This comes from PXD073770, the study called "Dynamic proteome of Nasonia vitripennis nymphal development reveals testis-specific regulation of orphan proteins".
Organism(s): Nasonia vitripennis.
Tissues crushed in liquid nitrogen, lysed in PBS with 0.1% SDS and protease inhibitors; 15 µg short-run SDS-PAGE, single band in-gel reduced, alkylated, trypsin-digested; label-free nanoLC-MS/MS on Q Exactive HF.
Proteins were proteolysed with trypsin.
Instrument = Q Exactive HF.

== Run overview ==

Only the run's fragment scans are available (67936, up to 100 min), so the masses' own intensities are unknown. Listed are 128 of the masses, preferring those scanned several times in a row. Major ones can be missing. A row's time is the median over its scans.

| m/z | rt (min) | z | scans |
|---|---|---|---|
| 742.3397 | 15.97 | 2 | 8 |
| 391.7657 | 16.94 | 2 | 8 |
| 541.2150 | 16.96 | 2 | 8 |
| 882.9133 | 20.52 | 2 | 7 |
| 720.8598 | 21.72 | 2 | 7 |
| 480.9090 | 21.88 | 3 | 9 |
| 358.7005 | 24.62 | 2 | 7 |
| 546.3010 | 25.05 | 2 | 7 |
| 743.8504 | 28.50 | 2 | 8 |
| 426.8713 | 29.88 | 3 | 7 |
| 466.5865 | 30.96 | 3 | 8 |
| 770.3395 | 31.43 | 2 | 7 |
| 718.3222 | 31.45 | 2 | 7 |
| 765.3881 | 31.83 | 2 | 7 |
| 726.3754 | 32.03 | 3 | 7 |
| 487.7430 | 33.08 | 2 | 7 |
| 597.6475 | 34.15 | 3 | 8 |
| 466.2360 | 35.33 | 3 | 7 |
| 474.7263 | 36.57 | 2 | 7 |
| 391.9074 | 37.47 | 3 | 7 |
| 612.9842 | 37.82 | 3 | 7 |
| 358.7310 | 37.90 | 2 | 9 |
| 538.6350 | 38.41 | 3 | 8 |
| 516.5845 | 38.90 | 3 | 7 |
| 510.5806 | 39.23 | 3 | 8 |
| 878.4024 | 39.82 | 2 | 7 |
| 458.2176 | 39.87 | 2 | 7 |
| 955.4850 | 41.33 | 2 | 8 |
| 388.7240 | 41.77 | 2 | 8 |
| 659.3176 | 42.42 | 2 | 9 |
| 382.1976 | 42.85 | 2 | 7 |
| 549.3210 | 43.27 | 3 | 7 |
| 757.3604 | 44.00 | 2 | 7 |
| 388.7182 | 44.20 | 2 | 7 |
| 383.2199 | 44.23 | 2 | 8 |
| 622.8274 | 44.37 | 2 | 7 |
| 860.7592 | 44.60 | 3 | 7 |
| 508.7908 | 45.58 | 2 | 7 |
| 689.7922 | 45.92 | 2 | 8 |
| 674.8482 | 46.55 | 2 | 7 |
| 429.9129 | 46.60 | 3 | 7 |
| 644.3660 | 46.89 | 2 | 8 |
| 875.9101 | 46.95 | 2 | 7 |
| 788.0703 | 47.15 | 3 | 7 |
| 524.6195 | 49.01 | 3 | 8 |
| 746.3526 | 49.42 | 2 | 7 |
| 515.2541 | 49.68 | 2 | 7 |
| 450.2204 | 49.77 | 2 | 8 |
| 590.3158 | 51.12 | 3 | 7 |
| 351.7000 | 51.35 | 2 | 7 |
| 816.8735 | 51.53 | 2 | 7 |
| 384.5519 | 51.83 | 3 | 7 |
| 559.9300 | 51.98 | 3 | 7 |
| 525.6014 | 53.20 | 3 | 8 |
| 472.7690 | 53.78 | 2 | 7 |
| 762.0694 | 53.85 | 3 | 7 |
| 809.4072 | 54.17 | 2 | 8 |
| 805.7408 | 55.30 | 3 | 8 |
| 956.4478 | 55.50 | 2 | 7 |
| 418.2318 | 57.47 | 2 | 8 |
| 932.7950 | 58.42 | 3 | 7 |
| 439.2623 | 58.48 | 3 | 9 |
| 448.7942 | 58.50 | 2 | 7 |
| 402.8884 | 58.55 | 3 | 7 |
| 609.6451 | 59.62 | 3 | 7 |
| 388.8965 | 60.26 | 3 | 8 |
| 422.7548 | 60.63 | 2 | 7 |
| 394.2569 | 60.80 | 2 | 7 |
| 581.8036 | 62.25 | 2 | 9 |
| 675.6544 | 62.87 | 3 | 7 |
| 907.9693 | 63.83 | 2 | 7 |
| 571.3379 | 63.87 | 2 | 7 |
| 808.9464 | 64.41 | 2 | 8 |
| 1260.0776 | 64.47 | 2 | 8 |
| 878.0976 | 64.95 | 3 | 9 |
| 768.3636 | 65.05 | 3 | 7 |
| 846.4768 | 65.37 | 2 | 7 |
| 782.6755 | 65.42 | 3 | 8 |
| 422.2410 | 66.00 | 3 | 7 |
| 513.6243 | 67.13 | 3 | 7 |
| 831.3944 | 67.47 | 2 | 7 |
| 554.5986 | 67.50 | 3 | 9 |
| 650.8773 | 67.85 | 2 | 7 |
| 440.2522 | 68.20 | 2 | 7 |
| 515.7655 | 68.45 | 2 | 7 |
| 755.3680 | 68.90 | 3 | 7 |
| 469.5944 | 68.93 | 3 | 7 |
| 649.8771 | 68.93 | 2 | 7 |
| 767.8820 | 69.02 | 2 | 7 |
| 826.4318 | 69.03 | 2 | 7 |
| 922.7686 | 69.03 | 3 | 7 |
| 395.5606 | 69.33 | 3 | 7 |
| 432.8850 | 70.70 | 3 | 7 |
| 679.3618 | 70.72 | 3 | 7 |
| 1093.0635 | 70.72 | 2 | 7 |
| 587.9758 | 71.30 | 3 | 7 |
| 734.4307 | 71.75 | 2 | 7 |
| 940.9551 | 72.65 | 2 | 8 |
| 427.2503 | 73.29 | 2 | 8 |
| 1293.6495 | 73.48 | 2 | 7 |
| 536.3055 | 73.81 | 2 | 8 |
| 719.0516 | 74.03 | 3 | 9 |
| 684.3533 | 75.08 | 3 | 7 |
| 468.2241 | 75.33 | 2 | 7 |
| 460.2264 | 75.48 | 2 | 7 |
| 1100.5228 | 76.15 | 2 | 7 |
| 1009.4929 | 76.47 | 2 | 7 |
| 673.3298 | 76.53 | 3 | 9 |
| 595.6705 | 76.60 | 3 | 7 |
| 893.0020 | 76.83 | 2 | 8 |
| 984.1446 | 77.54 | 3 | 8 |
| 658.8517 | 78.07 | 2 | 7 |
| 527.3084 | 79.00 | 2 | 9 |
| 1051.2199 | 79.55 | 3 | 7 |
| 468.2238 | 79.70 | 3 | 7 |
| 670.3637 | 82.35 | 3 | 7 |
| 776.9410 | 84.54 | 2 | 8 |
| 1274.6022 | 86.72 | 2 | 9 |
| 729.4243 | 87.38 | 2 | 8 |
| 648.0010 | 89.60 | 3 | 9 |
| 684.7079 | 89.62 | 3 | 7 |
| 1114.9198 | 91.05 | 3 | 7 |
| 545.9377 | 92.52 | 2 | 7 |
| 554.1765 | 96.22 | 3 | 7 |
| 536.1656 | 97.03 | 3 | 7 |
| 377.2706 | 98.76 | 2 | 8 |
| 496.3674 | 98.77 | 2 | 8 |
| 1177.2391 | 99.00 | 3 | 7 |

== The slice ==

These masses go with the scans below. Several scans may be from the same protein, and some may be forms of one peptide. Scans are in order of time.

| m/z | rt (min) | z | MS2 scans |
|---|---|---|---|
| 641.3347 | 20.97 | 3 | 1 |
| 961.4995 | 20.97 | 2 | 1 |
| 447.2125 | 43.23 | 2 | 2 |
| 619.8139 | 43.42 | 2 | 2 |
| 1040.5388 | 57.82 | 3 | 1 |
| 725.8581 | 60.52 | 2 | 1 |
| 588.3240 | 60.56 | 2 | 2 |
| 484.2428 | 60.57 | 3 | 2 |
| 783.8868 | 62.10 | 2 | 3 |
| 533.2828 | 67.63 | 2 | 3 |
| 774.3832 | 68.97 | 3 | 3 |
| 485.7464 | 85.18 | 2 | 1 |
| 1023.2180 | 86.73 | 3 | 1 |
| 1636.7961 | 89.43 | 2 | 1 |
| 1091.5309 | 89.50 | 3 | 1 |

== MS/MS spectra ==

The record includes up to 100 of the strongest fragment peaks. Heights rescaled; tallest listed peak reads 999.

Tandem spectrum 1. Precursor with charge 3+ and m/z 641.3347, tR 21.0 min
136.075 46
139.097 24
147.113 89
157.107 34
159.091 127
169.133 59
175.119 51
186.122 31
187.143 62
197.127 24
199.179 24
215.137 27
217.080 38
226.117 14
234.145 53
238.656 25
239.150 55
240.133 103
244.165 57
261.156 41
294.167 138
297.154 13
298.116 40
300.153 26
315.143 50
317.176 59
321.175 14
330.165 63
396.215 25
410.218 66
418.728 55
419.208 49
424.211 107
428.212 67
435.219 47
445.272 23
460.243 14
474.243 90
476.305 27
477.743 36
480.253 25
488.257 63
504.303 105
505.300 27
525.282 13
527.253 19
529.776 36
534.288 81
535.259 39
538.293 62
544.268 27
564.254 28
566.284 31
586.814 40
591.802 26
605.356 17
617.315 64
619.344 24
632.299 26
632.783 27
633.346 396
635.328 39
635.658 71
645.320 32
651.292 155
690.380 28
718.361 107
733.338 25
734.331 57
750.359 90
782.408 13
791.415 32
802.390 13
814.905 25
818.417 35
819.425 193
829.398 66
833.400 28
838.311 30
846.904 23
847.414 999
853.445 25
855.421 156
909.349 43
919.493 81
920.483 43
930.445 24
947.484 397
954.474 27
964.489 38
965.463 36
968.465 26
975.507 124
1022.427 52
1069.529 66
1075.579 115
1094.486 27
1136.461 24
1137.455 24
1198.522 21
Match: RHPLEWQKPVSENSSK
Match confidence: 99%
From: Signal peptidase complex subunit 1 (100116253, A0A7M7G215)
Labelled peaks:
- y1, 147.113
- W immonium, 159.091
- PV-CO internal, 169.133
- PV internal, 197.127
- y2, 234.145
- b2, 294.167
- WQ internal, 315.143
- b5 2+, 317.176
- y3, 321.175
- b6 2+, 410.218
- y8 2+, 424.211
- y4, 435.219
- b7 2+, 474.243
- a4, 476.305
- y9 2+, 488.257
- b4, 504.303
- b8-NH3 2+, 529.776
- b8 2+, 538.293
- y5, 564.254
- b9 2+, 586.814
- b5, 633.346
- prec-H2O 3+, 635.328
- prec-NH3 3+, 635.658
- y11 2+, 645.320
- y6, 651.292
- y7-NH3, 733.338
- y7, 750.359
- b6-NH3, 802.390
- b6, 819.425
- y8-H2O, 829.398
- y8, 847.414
- a7, 919.493
- b7-NH3, 930.445
- b7, 947.484
- y9, 975.507
- b8, 1075.579
Probably co-isolated: TDLVHTHYAAR (2+, m/z 642.33): y1 175.119, b2 217.080, b3 330.165, y4 480.253, y5 617.315, y6 718.361, y7 855.421

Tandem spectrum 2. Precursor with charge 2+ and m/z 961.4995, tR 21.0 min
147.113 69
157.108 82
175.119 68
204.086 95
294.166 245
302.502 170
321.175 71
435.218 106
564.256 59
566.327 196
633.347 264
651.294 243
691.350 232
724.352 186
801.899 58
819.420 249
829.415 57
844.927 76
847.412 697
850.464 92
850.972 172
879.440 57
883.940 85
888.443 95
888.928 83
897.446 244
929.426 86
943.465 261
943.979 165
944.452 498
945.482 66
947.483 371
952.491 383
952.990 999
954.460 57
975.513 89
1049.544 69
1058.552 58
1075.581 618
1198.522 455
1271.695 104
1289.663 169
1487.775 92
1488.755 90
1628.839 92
The same neutral mass as scan 1, at another charge and at about the same time. The peaks in common include scan 1's b8, y1, y3, y4, y5, y6, y8 and y9.
Match: RHPLEWQKPVSENSSK
Match confidence: 99%
From: Signal peptidase complex subunit 1 (100116253, A0A7M7G215)
Labelled peaks:
- y1, 147.113
- b2, 294.166
- y3, 321.175
- y4, 435.218
- y5, 564.256
- b5, 633.347
- y6, 651.294
- b6, 819.420
- y8-H2O, 829.415
- b14 2+, 844.927
- y8, 847.412
- b15-H2O 2+, 879.440
- b15 2+, 888.443
- b7, 947.483
- prec-H2O 2+, 952.491
- prec-NH3 2+, 952.990
- y9, 975.513
- b8-NH3, 1058.552
- b8, 1075.581
- b10, 1271.695
- y11, 1289.663
- b12, 1487.775
- y14, 1628.839

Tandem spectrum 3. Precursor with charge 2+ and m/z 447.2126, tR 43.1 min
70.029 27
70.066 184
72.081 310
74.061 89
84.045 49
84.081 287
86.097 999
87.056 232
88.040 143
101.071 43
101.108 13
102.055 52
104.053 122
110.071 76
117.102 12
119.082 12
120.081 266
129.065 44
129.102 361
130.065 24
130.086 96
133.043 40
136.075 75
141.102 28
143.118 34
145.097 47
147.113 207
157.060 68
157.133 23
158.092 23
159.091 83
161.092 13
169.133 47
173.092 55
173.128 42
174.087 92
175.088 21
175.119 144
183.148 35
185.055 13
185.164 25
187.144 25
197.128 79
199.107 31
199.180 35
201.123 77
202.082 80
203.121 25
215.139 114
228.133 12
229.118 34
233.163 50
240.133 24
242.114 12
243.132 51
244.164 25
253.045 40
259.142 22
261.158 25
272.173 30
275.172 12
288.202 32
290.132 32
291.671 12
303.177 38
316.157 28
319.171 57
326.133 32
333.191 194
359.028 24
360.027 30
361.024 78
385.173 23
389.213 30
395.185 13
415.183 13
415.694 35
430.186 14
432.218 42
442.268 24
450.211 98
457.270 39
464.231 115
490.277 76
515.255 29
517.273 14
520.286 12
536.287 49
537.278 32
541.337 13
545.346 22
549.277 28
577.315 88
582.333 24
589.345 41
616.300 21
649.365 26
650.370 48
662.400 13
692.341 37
Match: NSDLMWK
Match confidence: 99%
From: Dihydropteridine reductase (100114241, A0A7M7G7Z3)
Labelled peaks:
- K-NH3 immonium, 84.081
- L/I immonium, 86.097
- a1, 87.056
- D immonium, 88.040
- K immonium, 101.108
- M immonium, 104.053
- y1-H2O, 129.102
- y1-NH3, 130.086
- y1, 147.113
- W immonium, 159.091
- a2, 174.087
- a2 13C, 175.088
- b2-NH3, 185.055
- b2, 202.082
- y2, 333.191
- y3, 464.231
- y4, 577.315
- y5, 692.341
Probably co-isolated: KVDVVSC[Carbamidomethyl]VMGSR (3+, m/z 446.23): y1 175.119, y3 319.171, b4 442.268, y4 450.211, b5 541.337, y5 549.277

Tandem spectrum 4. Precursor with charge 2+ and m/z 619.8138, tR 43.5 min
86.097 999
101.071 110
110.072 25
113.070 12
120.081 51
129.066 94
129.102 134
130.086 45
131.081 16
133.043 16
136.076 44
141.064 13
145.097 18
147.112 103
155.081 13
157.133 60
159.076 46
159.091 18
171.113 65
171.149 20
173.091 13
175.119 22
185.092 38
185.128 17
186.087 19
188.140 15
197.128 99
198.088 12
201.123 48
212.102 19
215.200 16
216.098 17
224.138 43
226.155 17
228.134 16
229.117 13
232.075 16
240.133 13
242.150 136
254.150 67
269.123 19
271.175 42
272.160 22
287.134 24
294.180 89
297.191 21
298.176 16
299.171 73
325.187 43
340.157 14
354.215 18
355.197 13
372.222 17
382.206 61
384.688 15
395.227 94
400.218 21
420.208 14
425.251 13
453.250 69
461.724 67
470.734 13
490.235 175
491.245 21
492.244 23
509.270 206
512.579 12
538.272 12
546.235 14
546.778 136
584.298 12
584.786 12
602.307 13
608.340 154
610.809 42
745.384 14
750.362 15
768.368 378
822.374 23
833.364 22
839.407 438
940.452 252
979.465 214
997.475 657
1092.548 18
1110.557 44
Match: GALGTAC[Carbamidomethyl]VNTFK
Match confidence: 99%
From: Dihydropteridine reductase (100114241, A0A7M7G7Z3)
Labelled peaks:
- L/I immonium, 86.097
- a2, 101.071
- F immonium, 120.081
- b2, 129.066
- y1-H2O, 129.102
- y1-NH3, 130.086
- GT-CO internal, 131.081
- C(cam) immonium, 133.043
- GT-H2O internal, 141.064
- TA-CO internal, 145.097
- y1, 147.112
- TA-H2O internal, 155.081
- AL-CO internal, 157.133
- GT internal, 159.076
- LG internal, 171.113
- TA internal, 173.091
- AL internal, 185.128
- NT-H2O internal, 198.088
- NT internal, 216.098
- b3-H2O, 224.138
- AC[Carbamidomethyl] internal, 232.075
- b3, 242.150
- LGT-H2O internal, 254.150
- a4, 271.175
- LGT internal, 272.160
- y2, 294.180
- b4, 299.171
- a5, 372.222
- b5-H2O, 382.206
- y6 2+, 384.688
- y3, 395.227
- b5, 400.218
- y7 2+, 420.208
- y8-H2O 2+, 461.724
- y8 2+, 470.734
- y9-H2O 2+, 490.235
- y4-NH3, 492.244
- y4, 509.270
- y10-H2O 2+, 546.778
- y5, 608.340
- prec-H2O 2+, 610.809
- y6-H2O, 750.362
- y6, 768.368
- y7-NH3, 822.374
- y7, 839.407
- y8, 940.452
- y9-H2O, 979.465
- y9, 997.475
- y10-H2O, 1092.548
- y10, 1110.557

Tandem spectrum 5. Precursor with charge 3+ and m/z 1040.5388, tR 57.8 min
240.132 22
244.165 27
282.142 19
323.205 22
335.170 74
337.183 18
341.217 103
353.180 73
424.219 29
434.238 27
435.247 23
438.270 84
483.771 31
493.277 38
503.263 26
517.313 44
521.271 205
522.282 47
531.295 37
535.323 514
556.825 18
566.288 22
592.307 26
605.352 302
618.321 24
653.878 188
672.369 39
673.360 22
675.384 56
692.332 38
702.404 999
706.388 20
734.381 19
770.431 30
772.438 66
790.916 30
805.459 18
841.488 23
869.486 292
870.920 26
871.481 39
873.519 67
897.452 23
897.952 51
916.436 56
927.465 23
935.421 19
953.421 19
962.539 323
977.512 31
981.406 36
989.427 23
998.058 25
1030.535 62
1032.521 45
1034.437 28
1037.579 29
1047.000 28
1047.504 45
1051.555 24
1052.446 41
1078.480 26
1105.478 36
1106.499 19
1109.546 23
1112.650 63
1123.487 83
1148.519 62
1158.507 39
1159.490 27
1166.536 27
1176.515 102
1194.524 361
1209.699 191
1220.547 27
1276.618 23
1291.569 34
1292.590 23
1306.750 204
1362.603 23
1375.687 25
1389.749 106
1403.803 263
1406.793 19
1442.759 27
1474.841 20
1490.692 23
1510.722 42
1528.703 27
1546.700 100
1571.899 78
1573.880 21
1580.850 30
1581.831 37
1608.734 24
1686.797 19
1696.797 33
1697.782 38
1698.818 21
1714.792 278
Match: unassigned
Seems to contain ions of: DYKDDGSTVAAAPPSAPAPPPPAAPAAVPPPPK (3+, m/z 1039.87): y2 244.165, y3 341.217, y4 438.270, y5 535.323, y9 873.519, y12 1112.650, b11 1123.487, b12 1194.524, y13 1209.699, y14 1306.750, y15 1403.803, y16 1474.841, b16 1546.700, y17 1571.899, b18 1714.792

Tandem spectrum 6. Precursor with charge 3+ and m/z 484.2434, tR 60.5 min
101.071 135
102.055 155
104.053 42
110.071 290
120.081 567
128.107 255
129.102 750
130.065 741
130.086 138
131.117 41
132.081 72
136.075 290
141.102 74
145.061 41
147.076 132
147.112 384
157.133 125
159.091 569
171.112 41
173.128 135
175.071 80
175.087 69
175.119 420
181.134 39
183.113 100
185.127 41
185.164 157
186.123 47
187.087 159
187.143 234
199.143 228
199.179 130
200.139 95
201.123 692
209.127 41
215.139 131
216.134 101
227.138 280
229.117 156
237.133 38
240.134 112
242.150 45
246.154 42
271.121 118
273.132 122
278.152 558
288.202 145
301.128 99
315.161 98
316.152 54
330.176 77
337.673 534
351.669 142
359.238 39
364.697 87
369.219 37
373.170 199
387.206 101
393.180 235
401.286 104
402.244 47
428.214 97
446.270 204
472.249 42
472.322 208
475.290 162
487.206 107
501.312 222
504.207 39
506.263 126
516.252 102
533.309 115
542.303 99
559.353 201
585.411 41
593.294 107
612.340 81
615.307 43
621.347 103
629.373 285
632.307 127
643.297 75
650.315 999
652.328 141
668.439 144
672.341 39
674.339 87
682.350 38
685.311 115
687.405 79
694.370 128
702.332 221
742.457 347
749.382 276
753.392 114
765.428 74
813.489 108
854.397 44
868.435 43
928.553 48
Match: SKNWWVGSIDMK
Match confidence: 99%
From: Dihydropteridine reductase (100114241, A0A7M7G7Z3)
Labelled peaks:
- M immonium, 104.053
- y1-H2O, 129.102
- y1-NH3, 130.086
- y1, 147.112
- W immonium, 159.091
- b2, 216.134
- y2, 278.152
- b3, 330.176
- b5 2+, 351.669
- GSID internal, 373.170
- y3, 393.180
- NWW internal, 487.206
- y4, 506.263
- b4, 516.252
- y5, 593.294
- y6-H2O, 632.307
- y6, 650.315
- a5, 674.339
- b5-NH3, 685.311
- b5, 702.332
- y7, 749.382
Probably co-isolated: SSLVHQLQLSLAR (3+, m/z 484.62): b2 175.071, y1 175.119, y2 246.154, y3 359.238, y4 446.270, y5 559.353, y8 928.553

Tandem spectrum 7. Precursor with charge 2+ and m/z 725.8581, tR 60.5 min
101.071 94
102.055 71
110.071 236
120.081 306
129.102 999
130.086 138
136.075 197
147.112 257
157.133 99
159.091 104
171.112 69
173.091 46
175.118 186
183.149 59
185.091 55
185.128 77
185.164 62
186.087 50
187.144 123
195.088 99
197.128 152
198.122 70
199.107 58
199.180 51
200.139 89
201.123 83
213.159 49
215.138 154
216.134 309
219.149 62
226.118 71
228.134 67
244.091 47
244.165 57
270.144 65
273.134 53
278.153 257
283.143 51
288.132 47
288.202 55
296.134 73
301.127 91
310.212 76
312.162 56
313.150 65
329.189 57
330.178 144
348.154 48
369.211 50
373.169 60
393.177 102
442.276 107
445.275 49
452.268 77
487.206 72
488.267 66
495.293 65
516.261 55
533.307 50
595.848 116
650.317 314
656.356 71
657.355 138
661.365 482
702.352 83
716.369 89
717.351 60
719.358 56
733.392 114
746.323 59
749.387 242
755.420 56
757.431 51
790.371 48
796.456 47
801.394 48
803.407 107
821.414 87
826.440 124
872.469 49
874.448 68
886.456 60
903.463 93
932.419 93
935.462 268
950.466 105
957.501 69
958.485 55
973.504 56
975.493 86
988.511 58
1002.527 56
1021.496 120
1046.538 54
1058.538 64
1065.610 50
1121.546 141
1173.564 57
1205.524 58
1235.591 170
Same neutral mass as scan 6, in a different charge state and at about the same time. Recurring here: scan 6's b2, b3, b4, y1, y2, y3, y6 and y7.
Match: SKNWWVGSIDMK
Match confidence: 99%
From: Dihydropteridine reductase (100114241, A0A7M7G7Z3)
Labelled peaks:
- y1-H2O, 129.102
- y1-NH3, 130.086
- y1, 147.112
- W immonium, 159.091
- b2-H2O, 198.122
- b2-NH3, 199.107
- b2, 216.134
- y2, 278.153
- b3-H2O, 312.162
- b3-NH3, 313.150
- b3, 330.178
- GSID internal, 373.169
- y3, 393.177
- NWW internal, 487.206
- b4, 516.261
- y6, 650.317
- prec-NH3 2+, 717.351
- y7, 749.387
- b6, 801.394
- y8, 935.462
- b9, 1058.538
- y9, 1121.546
- b10, 1173.564
- y10, 1235.591
Probably co-isolated: KIAC[Carbamidomethyl]DTTLVQATATMEPIGR (3+, m/z 726.04): y1 175.118, y4 442.276, b7 790.371, y7 803.407, y8 874.448, b8 903.463, y9 975.493, b9 1002.527

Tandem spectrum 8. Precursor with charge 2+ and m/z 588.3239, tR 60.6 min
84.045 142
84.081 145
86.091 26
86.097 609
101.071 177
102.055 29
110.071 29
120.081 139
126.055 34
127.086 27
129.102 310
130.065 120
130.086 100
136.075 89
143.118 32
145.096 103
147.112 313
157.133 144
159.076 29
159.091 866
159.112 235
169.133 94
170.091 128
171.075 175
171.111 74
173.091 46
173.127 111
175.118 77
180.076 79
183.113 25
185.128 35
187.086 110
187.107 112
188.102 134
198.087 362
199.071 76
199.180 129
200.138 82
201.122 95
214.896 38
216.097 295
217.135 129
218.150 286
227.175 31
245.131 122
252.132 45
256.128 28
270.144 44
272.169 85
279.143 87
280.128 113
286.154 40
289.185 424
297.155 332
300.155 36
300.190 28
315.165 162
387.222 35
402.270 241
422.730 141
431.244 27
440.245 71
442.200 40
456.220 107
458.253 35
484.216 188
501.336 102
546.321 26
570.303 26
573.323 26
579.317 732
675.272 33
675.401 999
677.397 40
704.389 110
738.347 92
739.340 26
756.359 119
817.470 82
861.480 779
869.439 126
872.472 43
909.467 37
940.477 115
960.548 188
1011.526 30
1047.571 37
Match: QSVWSSVIAAK
Match confidence: 99%
From: Dihydropteridine reductase (100114241, A0A7M7G7Z3)
Labelled peaks:
- Q-NH3 immonium, 84.045
- K-NH3 immonium, 84.081
- L/I immonium, 86.097
- a1, 101.071
- y1-H2O, 129.102
- y1-NH3, 130.086
- y1, 147.112
- IA-CO internal, 157.133
- W immonium, 159.091
- SV-CO internal, 159.112
- IA internal, 185.128
- SV internal, 187.107
- a2, 188.102
- b2-H2O, 198.087
- b2-NH3, 199.071
- y2-H2O, 200.138
- y2-NH3, 201.122
- b2, 216.097
- y2, 218.150
- VW internal, 286.154
- y3, 289.185
- b3-H2O, 297.155
- SVI internal, 300.190
- b3, 315.165
- SSVI internal, 387.222
- y4, 402.270
- y8-NH3 2+, 422.730
- y8 2+, 431.244
- b4-NH3, 484.216
- y5, 501.336
- prec-H2O 2+, 579.317
- y7, 675.401
- b7-H2O, 756.359
- y8, 861.480
- b9-H2O, 940.477
- y9, 960.548
- b10-H2O, 1011.526
- y10, 1047.571

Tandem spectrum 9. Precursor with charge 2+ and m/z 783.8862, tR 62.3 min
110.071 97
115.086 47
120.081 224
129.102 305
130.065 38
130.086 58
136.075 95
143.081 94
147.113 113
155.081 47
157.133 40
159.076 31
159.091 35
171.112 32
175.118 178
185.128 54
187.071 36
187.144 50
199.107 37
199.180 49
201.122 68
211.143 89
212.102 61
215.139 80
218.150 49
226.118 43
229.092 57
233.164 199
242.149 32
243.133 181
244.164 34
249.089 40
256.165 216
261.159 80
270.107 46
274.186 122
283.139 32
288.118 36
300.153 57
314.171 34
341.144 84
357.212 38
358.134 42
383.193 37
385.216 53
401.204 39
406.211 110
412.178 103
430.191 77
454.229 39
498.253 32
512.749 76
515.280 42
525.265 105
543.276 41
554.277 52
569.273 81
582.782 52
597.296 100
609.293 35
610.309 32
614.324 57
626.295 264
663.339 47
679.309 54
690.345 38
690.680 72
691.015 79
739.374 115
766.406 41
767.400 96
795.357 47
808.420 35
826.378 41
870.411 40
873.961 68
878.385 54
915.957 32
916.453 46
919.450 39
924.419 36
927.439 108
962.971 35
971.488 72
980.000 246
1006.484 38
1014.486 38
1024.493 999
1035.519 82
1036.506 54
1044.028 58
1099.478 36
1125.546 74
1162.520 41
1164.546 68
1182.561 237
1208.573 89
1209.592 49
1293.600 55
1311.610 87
Match: AALEGTPGMIGYGMAK
Match confidence: 99%
From: Dihydropteridine reductase (100114241, A0A7M7G7Z3)
Labelled peaks:
- a2, 115.086
- y1-H2O, 129.102
- y1-NH3, 130.086
- Y immonium, 136.075
- b2, 143.081
- y1, 147.113
- PG internal, 155.081
- AL-CO internal, 157.133
- GT internal, 159.076
- IG internal, 171.112
- AL internal, 185.128
- EG internal, 187.071
- TP internal, 199.107
- y2-NH3, 201.122
- LE-CO internal, 215.139
- y2, 218.150
- LE internal, 243.133
- b3, 256.165
- EGT-H2O internal, 270.107
- EGT internal, 288.118
- LEG internal, 300.153
- ALE internal, 314.171
- LEGT internal, 401.204
- y4, 406.211
- y10 2+, 512.749
- a6, 515.280
- b6-H2O, 525.265
- b6, 543.276
- y5, 569.273
- y12-H2O 2+, 582.782
- y6, 626.295
- y7, 739.374
- y8, 870.411
- y9, 927.439
- y10, 1024.493
- y11, 1125.546
- y12-H2O, 1164.546
- y12, 1182.561
- y13-H2O, 1293.600
- y13, 1311.610
Probably co-isolated: NNEPVWFGC[Carbamidomethyl]EVSK (2+, m/z 783.36): b2 229.092, b3 358.134, y6 679.309, y7 826.378, y10 1208.573

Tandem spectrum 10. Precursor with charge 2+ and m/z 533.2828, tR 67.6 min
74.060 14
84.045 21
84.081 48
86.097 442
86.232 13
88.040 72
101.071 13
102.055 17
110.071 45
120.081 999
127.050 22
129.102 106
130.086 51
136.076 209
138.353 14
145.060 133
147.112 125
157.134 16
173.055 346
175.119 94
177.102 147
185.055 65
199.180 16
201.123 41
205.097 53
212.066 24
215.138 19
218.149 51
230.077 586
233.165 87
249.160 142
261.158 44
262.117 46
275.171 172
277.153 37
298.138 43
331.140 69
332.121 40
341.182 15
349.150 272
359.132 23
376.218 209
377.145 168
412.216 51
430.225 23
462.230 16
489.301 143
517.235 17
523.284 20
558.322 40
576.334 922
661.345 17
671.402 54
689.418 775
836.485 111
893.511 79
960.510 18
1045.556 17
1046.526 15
Match: DGGFLSLTGAK
Match confidence: 99%
From: Dihydropteridine reductase (100114241, A0A7M7G7Z3)
Labelled peaks:
- T immonium, 74.060
- K-NH3 immonium, 84.081
- L/I immonium, 86.097
- a1, 88.040
- F immonium, 120.081
- y1-H2O, 129.102
- y1-NH3, 130.086
- a2, 145.060
- y1, 147.112
- b2, 173.055
- GF-CO internal, 177.102
- y2-NH3, 201.123
- GF internal, 205.097
- b3-H2O, 212.066
- LT internal, 215.138
- y2, 218.149
- b3, 230.077
- FL-CO internal, 233.165
- FL internal, 261.158
- GGF internal, 262.117
- y3, 275.171
- a4, 349.150
- b4-H2O, 359.132
- y4, 376.218
- b4, 377.145
- y5, 489.301
- y6-H2O, 558.322
- y6, 576.334
- y7-H2O, 671.402
- y7, 689.418
- y8, 836.485
- y9, 893.511

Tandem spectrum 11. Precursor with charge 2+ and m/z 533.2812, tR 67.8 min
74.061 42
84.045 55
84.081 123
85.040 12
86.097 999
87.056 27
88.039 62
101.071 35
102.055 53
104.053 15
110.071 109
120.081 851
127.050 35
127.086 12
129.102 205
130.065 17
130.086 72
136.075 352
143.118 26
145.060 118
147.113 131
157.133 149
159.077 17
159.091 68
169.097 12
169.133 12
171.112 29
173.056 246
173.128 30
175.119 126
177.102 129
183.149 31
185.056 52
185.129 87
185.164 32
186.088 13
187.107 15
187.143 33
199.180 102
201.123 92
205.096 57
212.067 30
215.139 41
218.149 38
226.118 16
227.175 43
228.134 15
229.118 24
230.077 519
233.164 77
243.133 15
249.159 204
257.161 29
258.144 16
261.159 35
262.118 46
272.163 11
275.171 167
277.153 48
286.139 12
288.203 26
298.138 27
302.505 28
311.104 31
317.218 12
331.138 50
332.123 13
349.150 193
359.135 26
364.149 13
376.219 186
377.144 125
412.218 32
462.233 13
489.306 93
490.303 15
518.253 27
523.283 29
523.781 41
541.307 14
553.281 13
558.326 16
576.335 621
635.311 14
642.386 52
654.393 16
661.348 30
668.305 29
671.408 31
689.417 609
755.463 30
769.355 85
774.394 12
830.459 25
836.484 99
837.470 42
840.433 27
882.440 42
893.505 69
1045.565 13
The same precursor as scan 10 and at about the same time. The peaks in common include scan 10's y2, y3, y4, y5, y6, y7, y8 and y9.
Match: DGGFLSLTGAK
Match confidence: 99%
From: Dihydropteridine reductase (100114241, A0A7M7G7Z3)
Labelled peaks:
- T immonium, 74.061
- K-NH3 immonium, 84.081
- L/I immonium, 86.097
- a1, 88.039
- F immonium, 120.081
- y1-H2O, 129.102
- y1-NH3, 130.086
- a2, 145.060
- y1, 147.113
- TG internal, 159.077
- b2, 173.056
- GF-CO internal, 177.102
- LT-CO internal, 187.143
- y2-NH3, 201.123
- GF internal, 205.096
- b3-H2O, 212.067
- LT internal, 215.139
- y2, 218.149
- b3, 230.077
- FL-CO internal, 233.164
- y3-H2O, 257.161
- y3-NH3, 258.144
- FL internal, 261.159
- GGF internal, 262.118
- y3, 275.171
- a4, 349.150
- b4-H2O, 359.135
- y4, 376.219
- b4, 377.144
- y5, 489.306
- y6-H2O, 558.326
- y6, 576.335
- y7-H2O, 671.408
- y7, 689.417
- y8, 836.484
- y9, 893.505

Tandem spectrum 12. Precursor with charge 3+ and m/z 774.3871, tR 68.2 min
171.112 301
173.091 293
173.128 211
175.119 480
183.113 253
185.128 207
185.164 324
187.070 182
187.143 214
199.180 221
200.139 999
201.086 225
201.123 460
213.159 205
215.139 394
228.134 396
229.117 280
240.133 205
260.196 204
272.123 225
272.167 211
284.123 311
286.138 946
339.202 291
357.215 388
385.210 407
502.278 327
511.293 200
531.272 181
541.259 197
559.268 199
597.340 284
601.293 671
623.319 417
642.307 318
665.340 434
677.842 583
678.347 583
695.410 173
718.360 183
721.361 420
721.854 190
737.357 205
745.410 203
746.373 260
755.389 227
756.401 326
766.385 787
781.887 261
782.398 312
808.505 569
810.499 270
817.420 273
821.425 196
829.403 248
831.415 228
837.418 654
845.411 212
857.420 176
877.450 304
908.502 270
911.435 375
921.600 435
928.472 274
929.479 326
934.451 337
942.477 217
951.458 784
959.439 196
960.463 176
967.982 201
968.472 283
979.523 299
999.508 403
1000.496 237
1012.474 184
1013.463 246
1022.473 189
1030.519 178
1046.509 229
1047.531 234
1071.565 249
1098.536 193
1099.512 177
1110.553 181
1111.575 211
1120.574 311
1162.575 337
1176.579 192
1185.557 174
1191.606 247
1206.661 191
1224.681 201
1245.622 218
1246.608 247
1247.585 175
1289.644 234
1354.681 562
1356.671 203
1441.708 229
Match: LDGVIC[Carbamidomethyl]VAGGWAGGNAANKDFVK with an M+2 precursor
Match confidence: 90%
From: Dihydropteridine reductase (100114241, A0A7M7G7Z3)
Labelled peaks:
- a2, 201.123
- b2, 229.117
- b3, 286.138
- a4, 357.215
- b4, 385.210
- y15-H2O 2+, 737.357
- y15 2+, 746.373
- y16 2+, 781.887
- y17 2+, 831.415
- y18 2+, 911.435
- b10, 942.477
- y19 2+, 967.982
- y10-NH3, 1046.509
- b11-H2O, 1110.553
- y11, 1120.574
- y12, 1191.606

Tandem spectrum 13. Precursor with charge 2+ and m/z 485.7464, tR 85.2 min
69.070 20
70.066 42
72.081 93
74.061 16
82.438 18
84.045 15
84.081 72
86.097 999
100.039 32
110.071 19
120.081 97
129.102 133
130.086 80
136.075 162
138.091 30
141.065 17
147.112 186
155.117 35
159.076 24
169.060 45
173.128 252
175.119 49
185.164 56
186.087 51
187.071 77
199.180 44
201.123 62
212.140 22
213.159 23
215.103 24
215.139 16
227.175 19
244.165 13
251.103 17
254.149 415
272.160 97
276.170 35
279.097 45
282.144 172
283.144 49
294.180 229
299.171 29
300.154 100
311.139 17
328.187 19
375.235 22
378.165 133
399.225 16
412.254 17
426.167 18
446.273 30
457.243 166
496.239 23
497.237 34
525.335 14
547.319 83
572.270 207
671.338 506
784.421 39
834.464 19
Match: [Acetyl]-GSIVDYFK
Match confidence: 99%
From: Signal peptidase complex subunit 1 (100116253, A0A7M7G215)
Labelled peaks:
- V immonium, 72.081
- K-NH3 immonium, 84.081
- L/I immonium, 86.097
- b1, 100.039
- F immonium, 120.081
- y1-H2O, 129.102
- y1-NH3, 130.086
- Y immonium, 136.075
- y1, 147.112
- a2, 159.076
- b2-H2O, 169.060
- SI-CO internal, 173.128
- IV-CO internal, 185.164
- b2, 187.071
- SI internal, 201.123
- IV internal, 213.159
- VD internal, 215.103
- DY-CO internal, 251.103
- a3, 272.160
- y2-H2O, 276.170
- DY internal, 279.097
- b3-H2O, 282.144
- YF-CO internal, 283.144
- y2, 294.180
- b3, 300.154
- YF internal, 311.139
- IVD internal, 328.187
- VDY internal, 378.165
- b4, 399.225
- DYF internal, 426.167
- y3, 457.243
- b5-H2O, 496.239
- y4, 572.270
- y5, 671.338
- y6, 784.421
Probably co-isolated: LIGQIVSSITASLR (3+, m/z 486.63): y1 175.119, b2 227.175, y3 375.235, b4 412.254, y4 446.273, b5 525.335, y5 547.319, y8 834.464

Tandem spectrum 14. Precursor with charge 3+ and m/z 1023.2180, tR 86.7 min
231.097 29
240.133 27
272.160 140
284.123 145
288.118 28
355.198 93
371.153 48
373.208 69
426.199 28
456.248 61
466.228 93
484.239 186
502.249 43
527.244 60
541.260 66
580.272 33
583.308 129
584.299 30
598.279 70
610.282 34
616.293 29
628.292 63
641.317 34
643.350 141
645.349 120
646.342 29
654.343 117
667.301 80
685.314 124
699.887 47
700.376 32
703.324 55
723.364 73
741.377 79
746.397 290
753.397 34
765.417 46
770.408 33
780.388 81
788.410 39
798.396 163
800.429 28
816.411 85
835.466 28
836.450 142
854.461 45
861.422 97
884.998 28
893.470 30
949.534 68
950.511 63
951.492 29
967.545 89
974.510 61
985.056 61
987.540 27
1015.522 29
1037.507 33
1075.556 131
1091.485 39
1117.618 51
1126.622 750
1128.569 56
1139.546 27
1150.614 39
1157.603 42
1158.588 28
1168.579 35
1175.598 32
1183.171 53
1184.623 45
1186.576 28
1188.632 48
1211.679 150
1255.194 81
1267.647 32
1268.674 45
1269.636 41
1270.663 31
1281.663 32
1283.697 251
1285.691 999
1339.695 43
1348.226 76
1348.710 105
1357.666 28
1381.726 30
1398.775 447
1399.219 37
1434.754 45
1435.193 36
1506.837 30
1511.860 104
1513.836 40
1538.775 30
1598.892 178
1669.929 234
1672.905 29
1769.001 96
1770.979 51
Match: SLATEGSGLPADSLVASILPITLDTPMNRK
Match confidence: 99%
From: Dihydropteridine reductase (100114241, A0A7M7G7Z3)
Labelled peaks:
- TE internal, 231.097
- b3, 272.160
- PAD internal, 284.123
- TEG internal, 288.118
- b4-H2O, 355.198
- PADS internal, 371.153
- b4, 373.208
- b5-H2O, 484.239
- b5, 502.249
- b6-H2O, 541.260
- PADSLV internal, 583.308
- b7-H2O, 628.292
- y11 2+, 643.350
- y5, 645.349
- b8-H2O, 685.314
- y12 2+, 699.887
- b8, 703.324
- y6, 746.397
- a9, 788.410
- b9-H2O, 798.396
- b9, 816.411
- y15 2+, 835.466
- y7, 861.422
- y16 2+, 884.998
- y8, 974.510
- y18 2+, 985.056
- y9, 1075.556
- y21-H2O 2+, 1117.618
- y21 2+, 1126.622
- y22 2+, 1183.171
- y10, 1188.632
- y23 2+, 1211.679
- y24 2+, 1255.194
- y11-NH3, 1268.674
- y25 2+, 1283.697
- y11, 1285.691
- y26-NH3 2+, 1339.695
- y26 2+, 1348.226
- y12, 1398.775
- y13, 1511.860
- b17-H2O, 1538.775
- y14, 1598.892
- y15, 1669.929
- y16, 1769.001

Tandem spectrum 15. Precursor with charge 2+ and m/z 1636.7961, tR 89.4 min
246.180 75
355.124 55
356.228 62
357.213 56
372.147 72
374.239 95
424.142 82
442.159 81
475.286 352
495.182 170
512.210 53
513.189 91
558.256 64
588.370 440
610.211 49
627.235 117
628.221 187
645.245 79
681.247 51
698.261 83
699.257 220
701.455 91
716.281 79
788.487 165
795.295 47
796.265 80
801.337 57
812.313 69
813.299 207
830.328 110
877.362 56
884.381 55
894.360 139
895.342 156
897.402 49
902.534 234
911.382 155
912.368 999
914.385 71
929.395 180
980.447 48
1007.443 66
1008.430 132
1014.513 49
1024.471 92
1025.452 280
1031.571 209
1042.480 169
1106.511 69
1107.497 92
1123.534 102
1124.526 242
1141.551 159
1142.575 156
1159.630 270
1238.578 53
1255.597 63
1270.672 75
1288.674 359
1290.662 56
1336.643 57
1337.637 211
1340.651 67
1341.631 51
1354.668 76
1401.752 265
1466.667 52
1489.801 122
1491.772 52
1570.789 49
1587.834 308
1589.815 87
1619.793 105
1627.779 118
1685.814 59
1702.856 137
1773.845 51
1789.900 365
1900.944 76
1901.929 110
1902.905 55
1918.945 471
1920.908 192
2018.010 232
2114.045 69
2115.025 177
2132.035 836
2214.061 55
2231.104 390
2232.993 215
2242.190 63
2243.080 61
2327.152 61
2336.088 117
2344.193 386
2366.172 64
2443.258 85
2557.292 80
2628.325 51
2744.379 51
Match: QNESADANVLVNVESDWLEQENSILTQVK
Match confidence: 99%
From: Dihydropteridine reductase (100114241, A0A7M7G7Z3)
Labelled peaks:
- y2, 246.180
- b3-NH3, 355.124
- y3-H2O, 356.228
- y3-NH3, 357.213
- b3, 372.147
- y3, 374.239
- b4-NH3, 442.159
- y4, 475.286
- b5-H2O, 512.210
- b5-NH3, 513.189
- y5, 588.370
- b6-H2O, 627.235
- b6-NH3, 628.221
- b6, 645.245
- b7-H2O, 698.261
- b7-NH3, 699.257
- y6, 701.455
- b7, 716.281
- y7, 788.487
- b8-H2O, 812.313
- b8-NH3, 813.299
- b8, 830.328
- y8, 902.534
- b9-H2O, 911.382
- b9-NH3, 912.368
- b9, 929.395
- b10-H2O, 1024.471
- b10-NH3, 1025.452
- y9, 1031.571
- b10, 1042.480
- b11-H2O, 1123.534
- b11-NH3, 1124.526
- b11, 1141.551
- y10, 1159.630
- b12-NH3, 1238.578
- b12, 1255.597
- y11-H2O, 1270.672
- y11, 1288.674
- b13-H2O, 1336.643
- b13-NH3, 1337.637
- b13, 1354.668
- y12, 1401.752
- b14-NH3, 1466.667
- y13-NH3, 1570.789
- y13, 1587.834
- prec-H2O 2+, 1627.779
- y14-NH3, 1685.814
- y14, 1702.856
- y15, 1789.900
- y16-H2O, 1900.944
- y16-NH3, 1901.929
- y16, 1918.945
- y17, 2018.010
- y18-H2O, 2114.045
- y18-NH3, 2115.025
- y18, 2132.035
- y19-NH3, 2214.061
- y19, 2231.104
- y20-NH3, 2327.152
- y20, 2344.193
- y21, 2443.258
- y22, 2557.292
- y23, 2628.325

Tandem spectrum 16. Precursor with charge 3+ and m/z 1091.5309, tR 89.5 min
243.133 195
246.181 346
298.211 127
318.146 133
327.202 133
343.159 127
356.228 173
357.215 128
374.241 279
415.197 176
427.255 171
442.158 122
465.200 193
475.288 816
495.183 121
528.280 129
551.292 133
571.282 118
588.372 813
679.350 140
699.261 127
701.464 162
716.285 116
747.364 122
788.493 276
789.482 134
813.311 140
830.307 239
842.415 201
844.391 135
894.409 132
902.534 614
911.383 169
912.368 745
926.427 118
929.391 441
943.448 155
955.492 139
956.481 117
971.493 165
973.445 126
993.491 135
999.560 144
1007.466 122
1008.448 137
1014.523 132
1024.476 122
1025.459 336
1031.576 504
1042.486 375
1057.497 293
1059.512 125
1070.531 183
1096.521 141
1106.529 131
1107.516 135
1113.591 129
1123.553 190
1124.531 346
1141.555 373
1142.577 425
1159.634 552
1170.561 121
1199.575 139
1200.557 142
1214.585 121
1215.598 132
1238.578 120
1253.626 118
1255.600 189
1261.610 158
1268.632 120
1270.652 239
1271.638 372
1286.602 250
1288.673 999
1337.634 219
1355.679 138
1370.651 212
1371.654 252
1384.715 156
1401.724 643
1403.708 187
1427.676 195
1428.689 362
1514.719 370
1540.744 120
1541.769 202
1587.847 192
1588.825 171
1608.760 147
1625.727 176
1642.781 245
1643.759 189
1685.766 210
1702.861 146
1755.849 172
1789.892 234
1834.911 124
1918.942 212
Same neutral mass as scan 15, at another charge and at about the same time. Shared peaks include that scan's y8, y9, y10, y11, y13, y14, y15 and y16.
Match: QNESADANVLVNVESDWLEQENSILTQVK
Match confidence: 99%
From: Dihydropteridine reductase (100114241, A0A7M7G7Z3)
Labelled peaks:
- LE internal, 243.133
- y2, 246.181
- NVL internal, 327.202
- NVE internal, 343.159
- y3-H2O, 356.228
- y3-NH3, 357.215
- y3, 374.241
- DWL internal, 415.197
- b4-NH3, 442.158
- y4, 475.288
- y5, 588.372
- b7-NH3, 699.261
- y6, 701.464
- b7, 716.285
- y7, 788.493
- b8-NH3, 813.311
- y8, 902.534
- b9-H2O, 911.383
- b9-NH3, 912.368
- b9, 929.391
- b10-H2O, 1024.476
- b10-NH3, 1025.459
- y9, 1031.576
- b10, 1042.486
- b11-H2O, 1123.553
- b11-NH3, 1124.531
- b11, 1141.555
- y10, 1159.634
- b12-NH3, 1238.578
- b12, 1255.600
- y11-H2O, 1270.652
- y11-NH3, 1271.638
- y11, 1288.673
- b13-NH3, 1337.634
- y12-NH3, 1384.715
- y13, 1587.847
- b16, 1685.766
- y14, 1702.861
- y15, 1789.892
- y16, 1918.942

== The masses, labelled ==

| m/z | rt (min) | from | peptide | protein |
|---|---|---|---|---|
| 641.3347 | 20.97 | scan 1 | RHPLEWQKPVSENSSK | Signal peptidase complex subunit 1 (A0A7M7G215) |
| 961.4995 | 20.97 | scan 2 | RHPLEWQKPVSENSSK | Signal peptidase complex subunit 1 (A0A7M7G215) |
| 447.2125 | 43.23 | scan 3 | NSDLMWK | Dihydropteridine reductase (A0A7M7G7Z3) |
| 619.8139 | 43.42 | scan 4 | GALGTAC[Carbamidomethyl]VNTFK | Dihydropteridine reductase (A0A7M7G7Z3) |
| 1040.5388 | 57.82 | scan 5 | not assigned | - |
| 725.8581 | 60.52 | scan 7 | SKNWWVGSIDMK | Dihydropteridine reductase (A0A7M7G7Z3) |
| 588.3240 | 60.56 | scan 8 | QSVWSSVIAAK | Dihydropteridine reductase (A0A7M7G7Z3) |
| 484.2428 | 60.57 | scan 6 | SKNWWVGSIDMK | Dihydropteridine reductase (A0A7M7G7Z3) |
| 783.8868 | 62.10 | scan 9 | AALEGTPGMIGYGMAK | Dihydropteridine reductase (A0A7M7G7Z3) |
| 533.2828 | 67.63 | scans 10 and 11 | DGGFLSLTGAK | Dihydropteridine reductase (A0A7M7G7Z3) |
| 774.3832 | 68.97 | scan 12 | LDGVIC[Carbamidomethyl]VAGGWAGGNAANKDFVK with an M+2 precursor | Dihydropteridine reductase (A0A7M7G7Z3) |
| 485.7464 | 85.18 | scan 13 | [Acetyl]-GSIVDYFK | Signal peptidase complex subunit 1 (A0A7M7G215) |
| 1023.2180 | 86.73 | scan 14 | SLATEGSGLPADSLVASILPITLDTPMNRK | Dihydropteridine reductase (A0A7M7G7Z3) |
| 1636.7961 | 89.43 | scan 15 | QNESADANVLVNVESDWLEQENSILTQVK | Dihydropteridine reductase (A0A7M7G7Z3) |
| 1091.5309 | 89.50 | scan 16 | QNESADANVLVNVESDWLEQENSILTQVK | Dihydropteridine reductase (A0A7M7G7Z3) |

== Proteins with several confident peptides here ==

- Scans 1, 2 and 13: 2 peptides of Signal peptidase complex subunit 1 (100116253, A0A7M7G215). These scans cover residues 2-9 and 75-90 of its 95 residues.
- Scans 3, 4, 6, 7, 8, 9, 10, 11, 12, 14, 15 and 16: 9 peptides of Dihydropteridine reductase (100114241, A0A7M7G7Z3). These scans cover residues 15-67, 75-115, 123-149 and 158-187 of its 237 residues.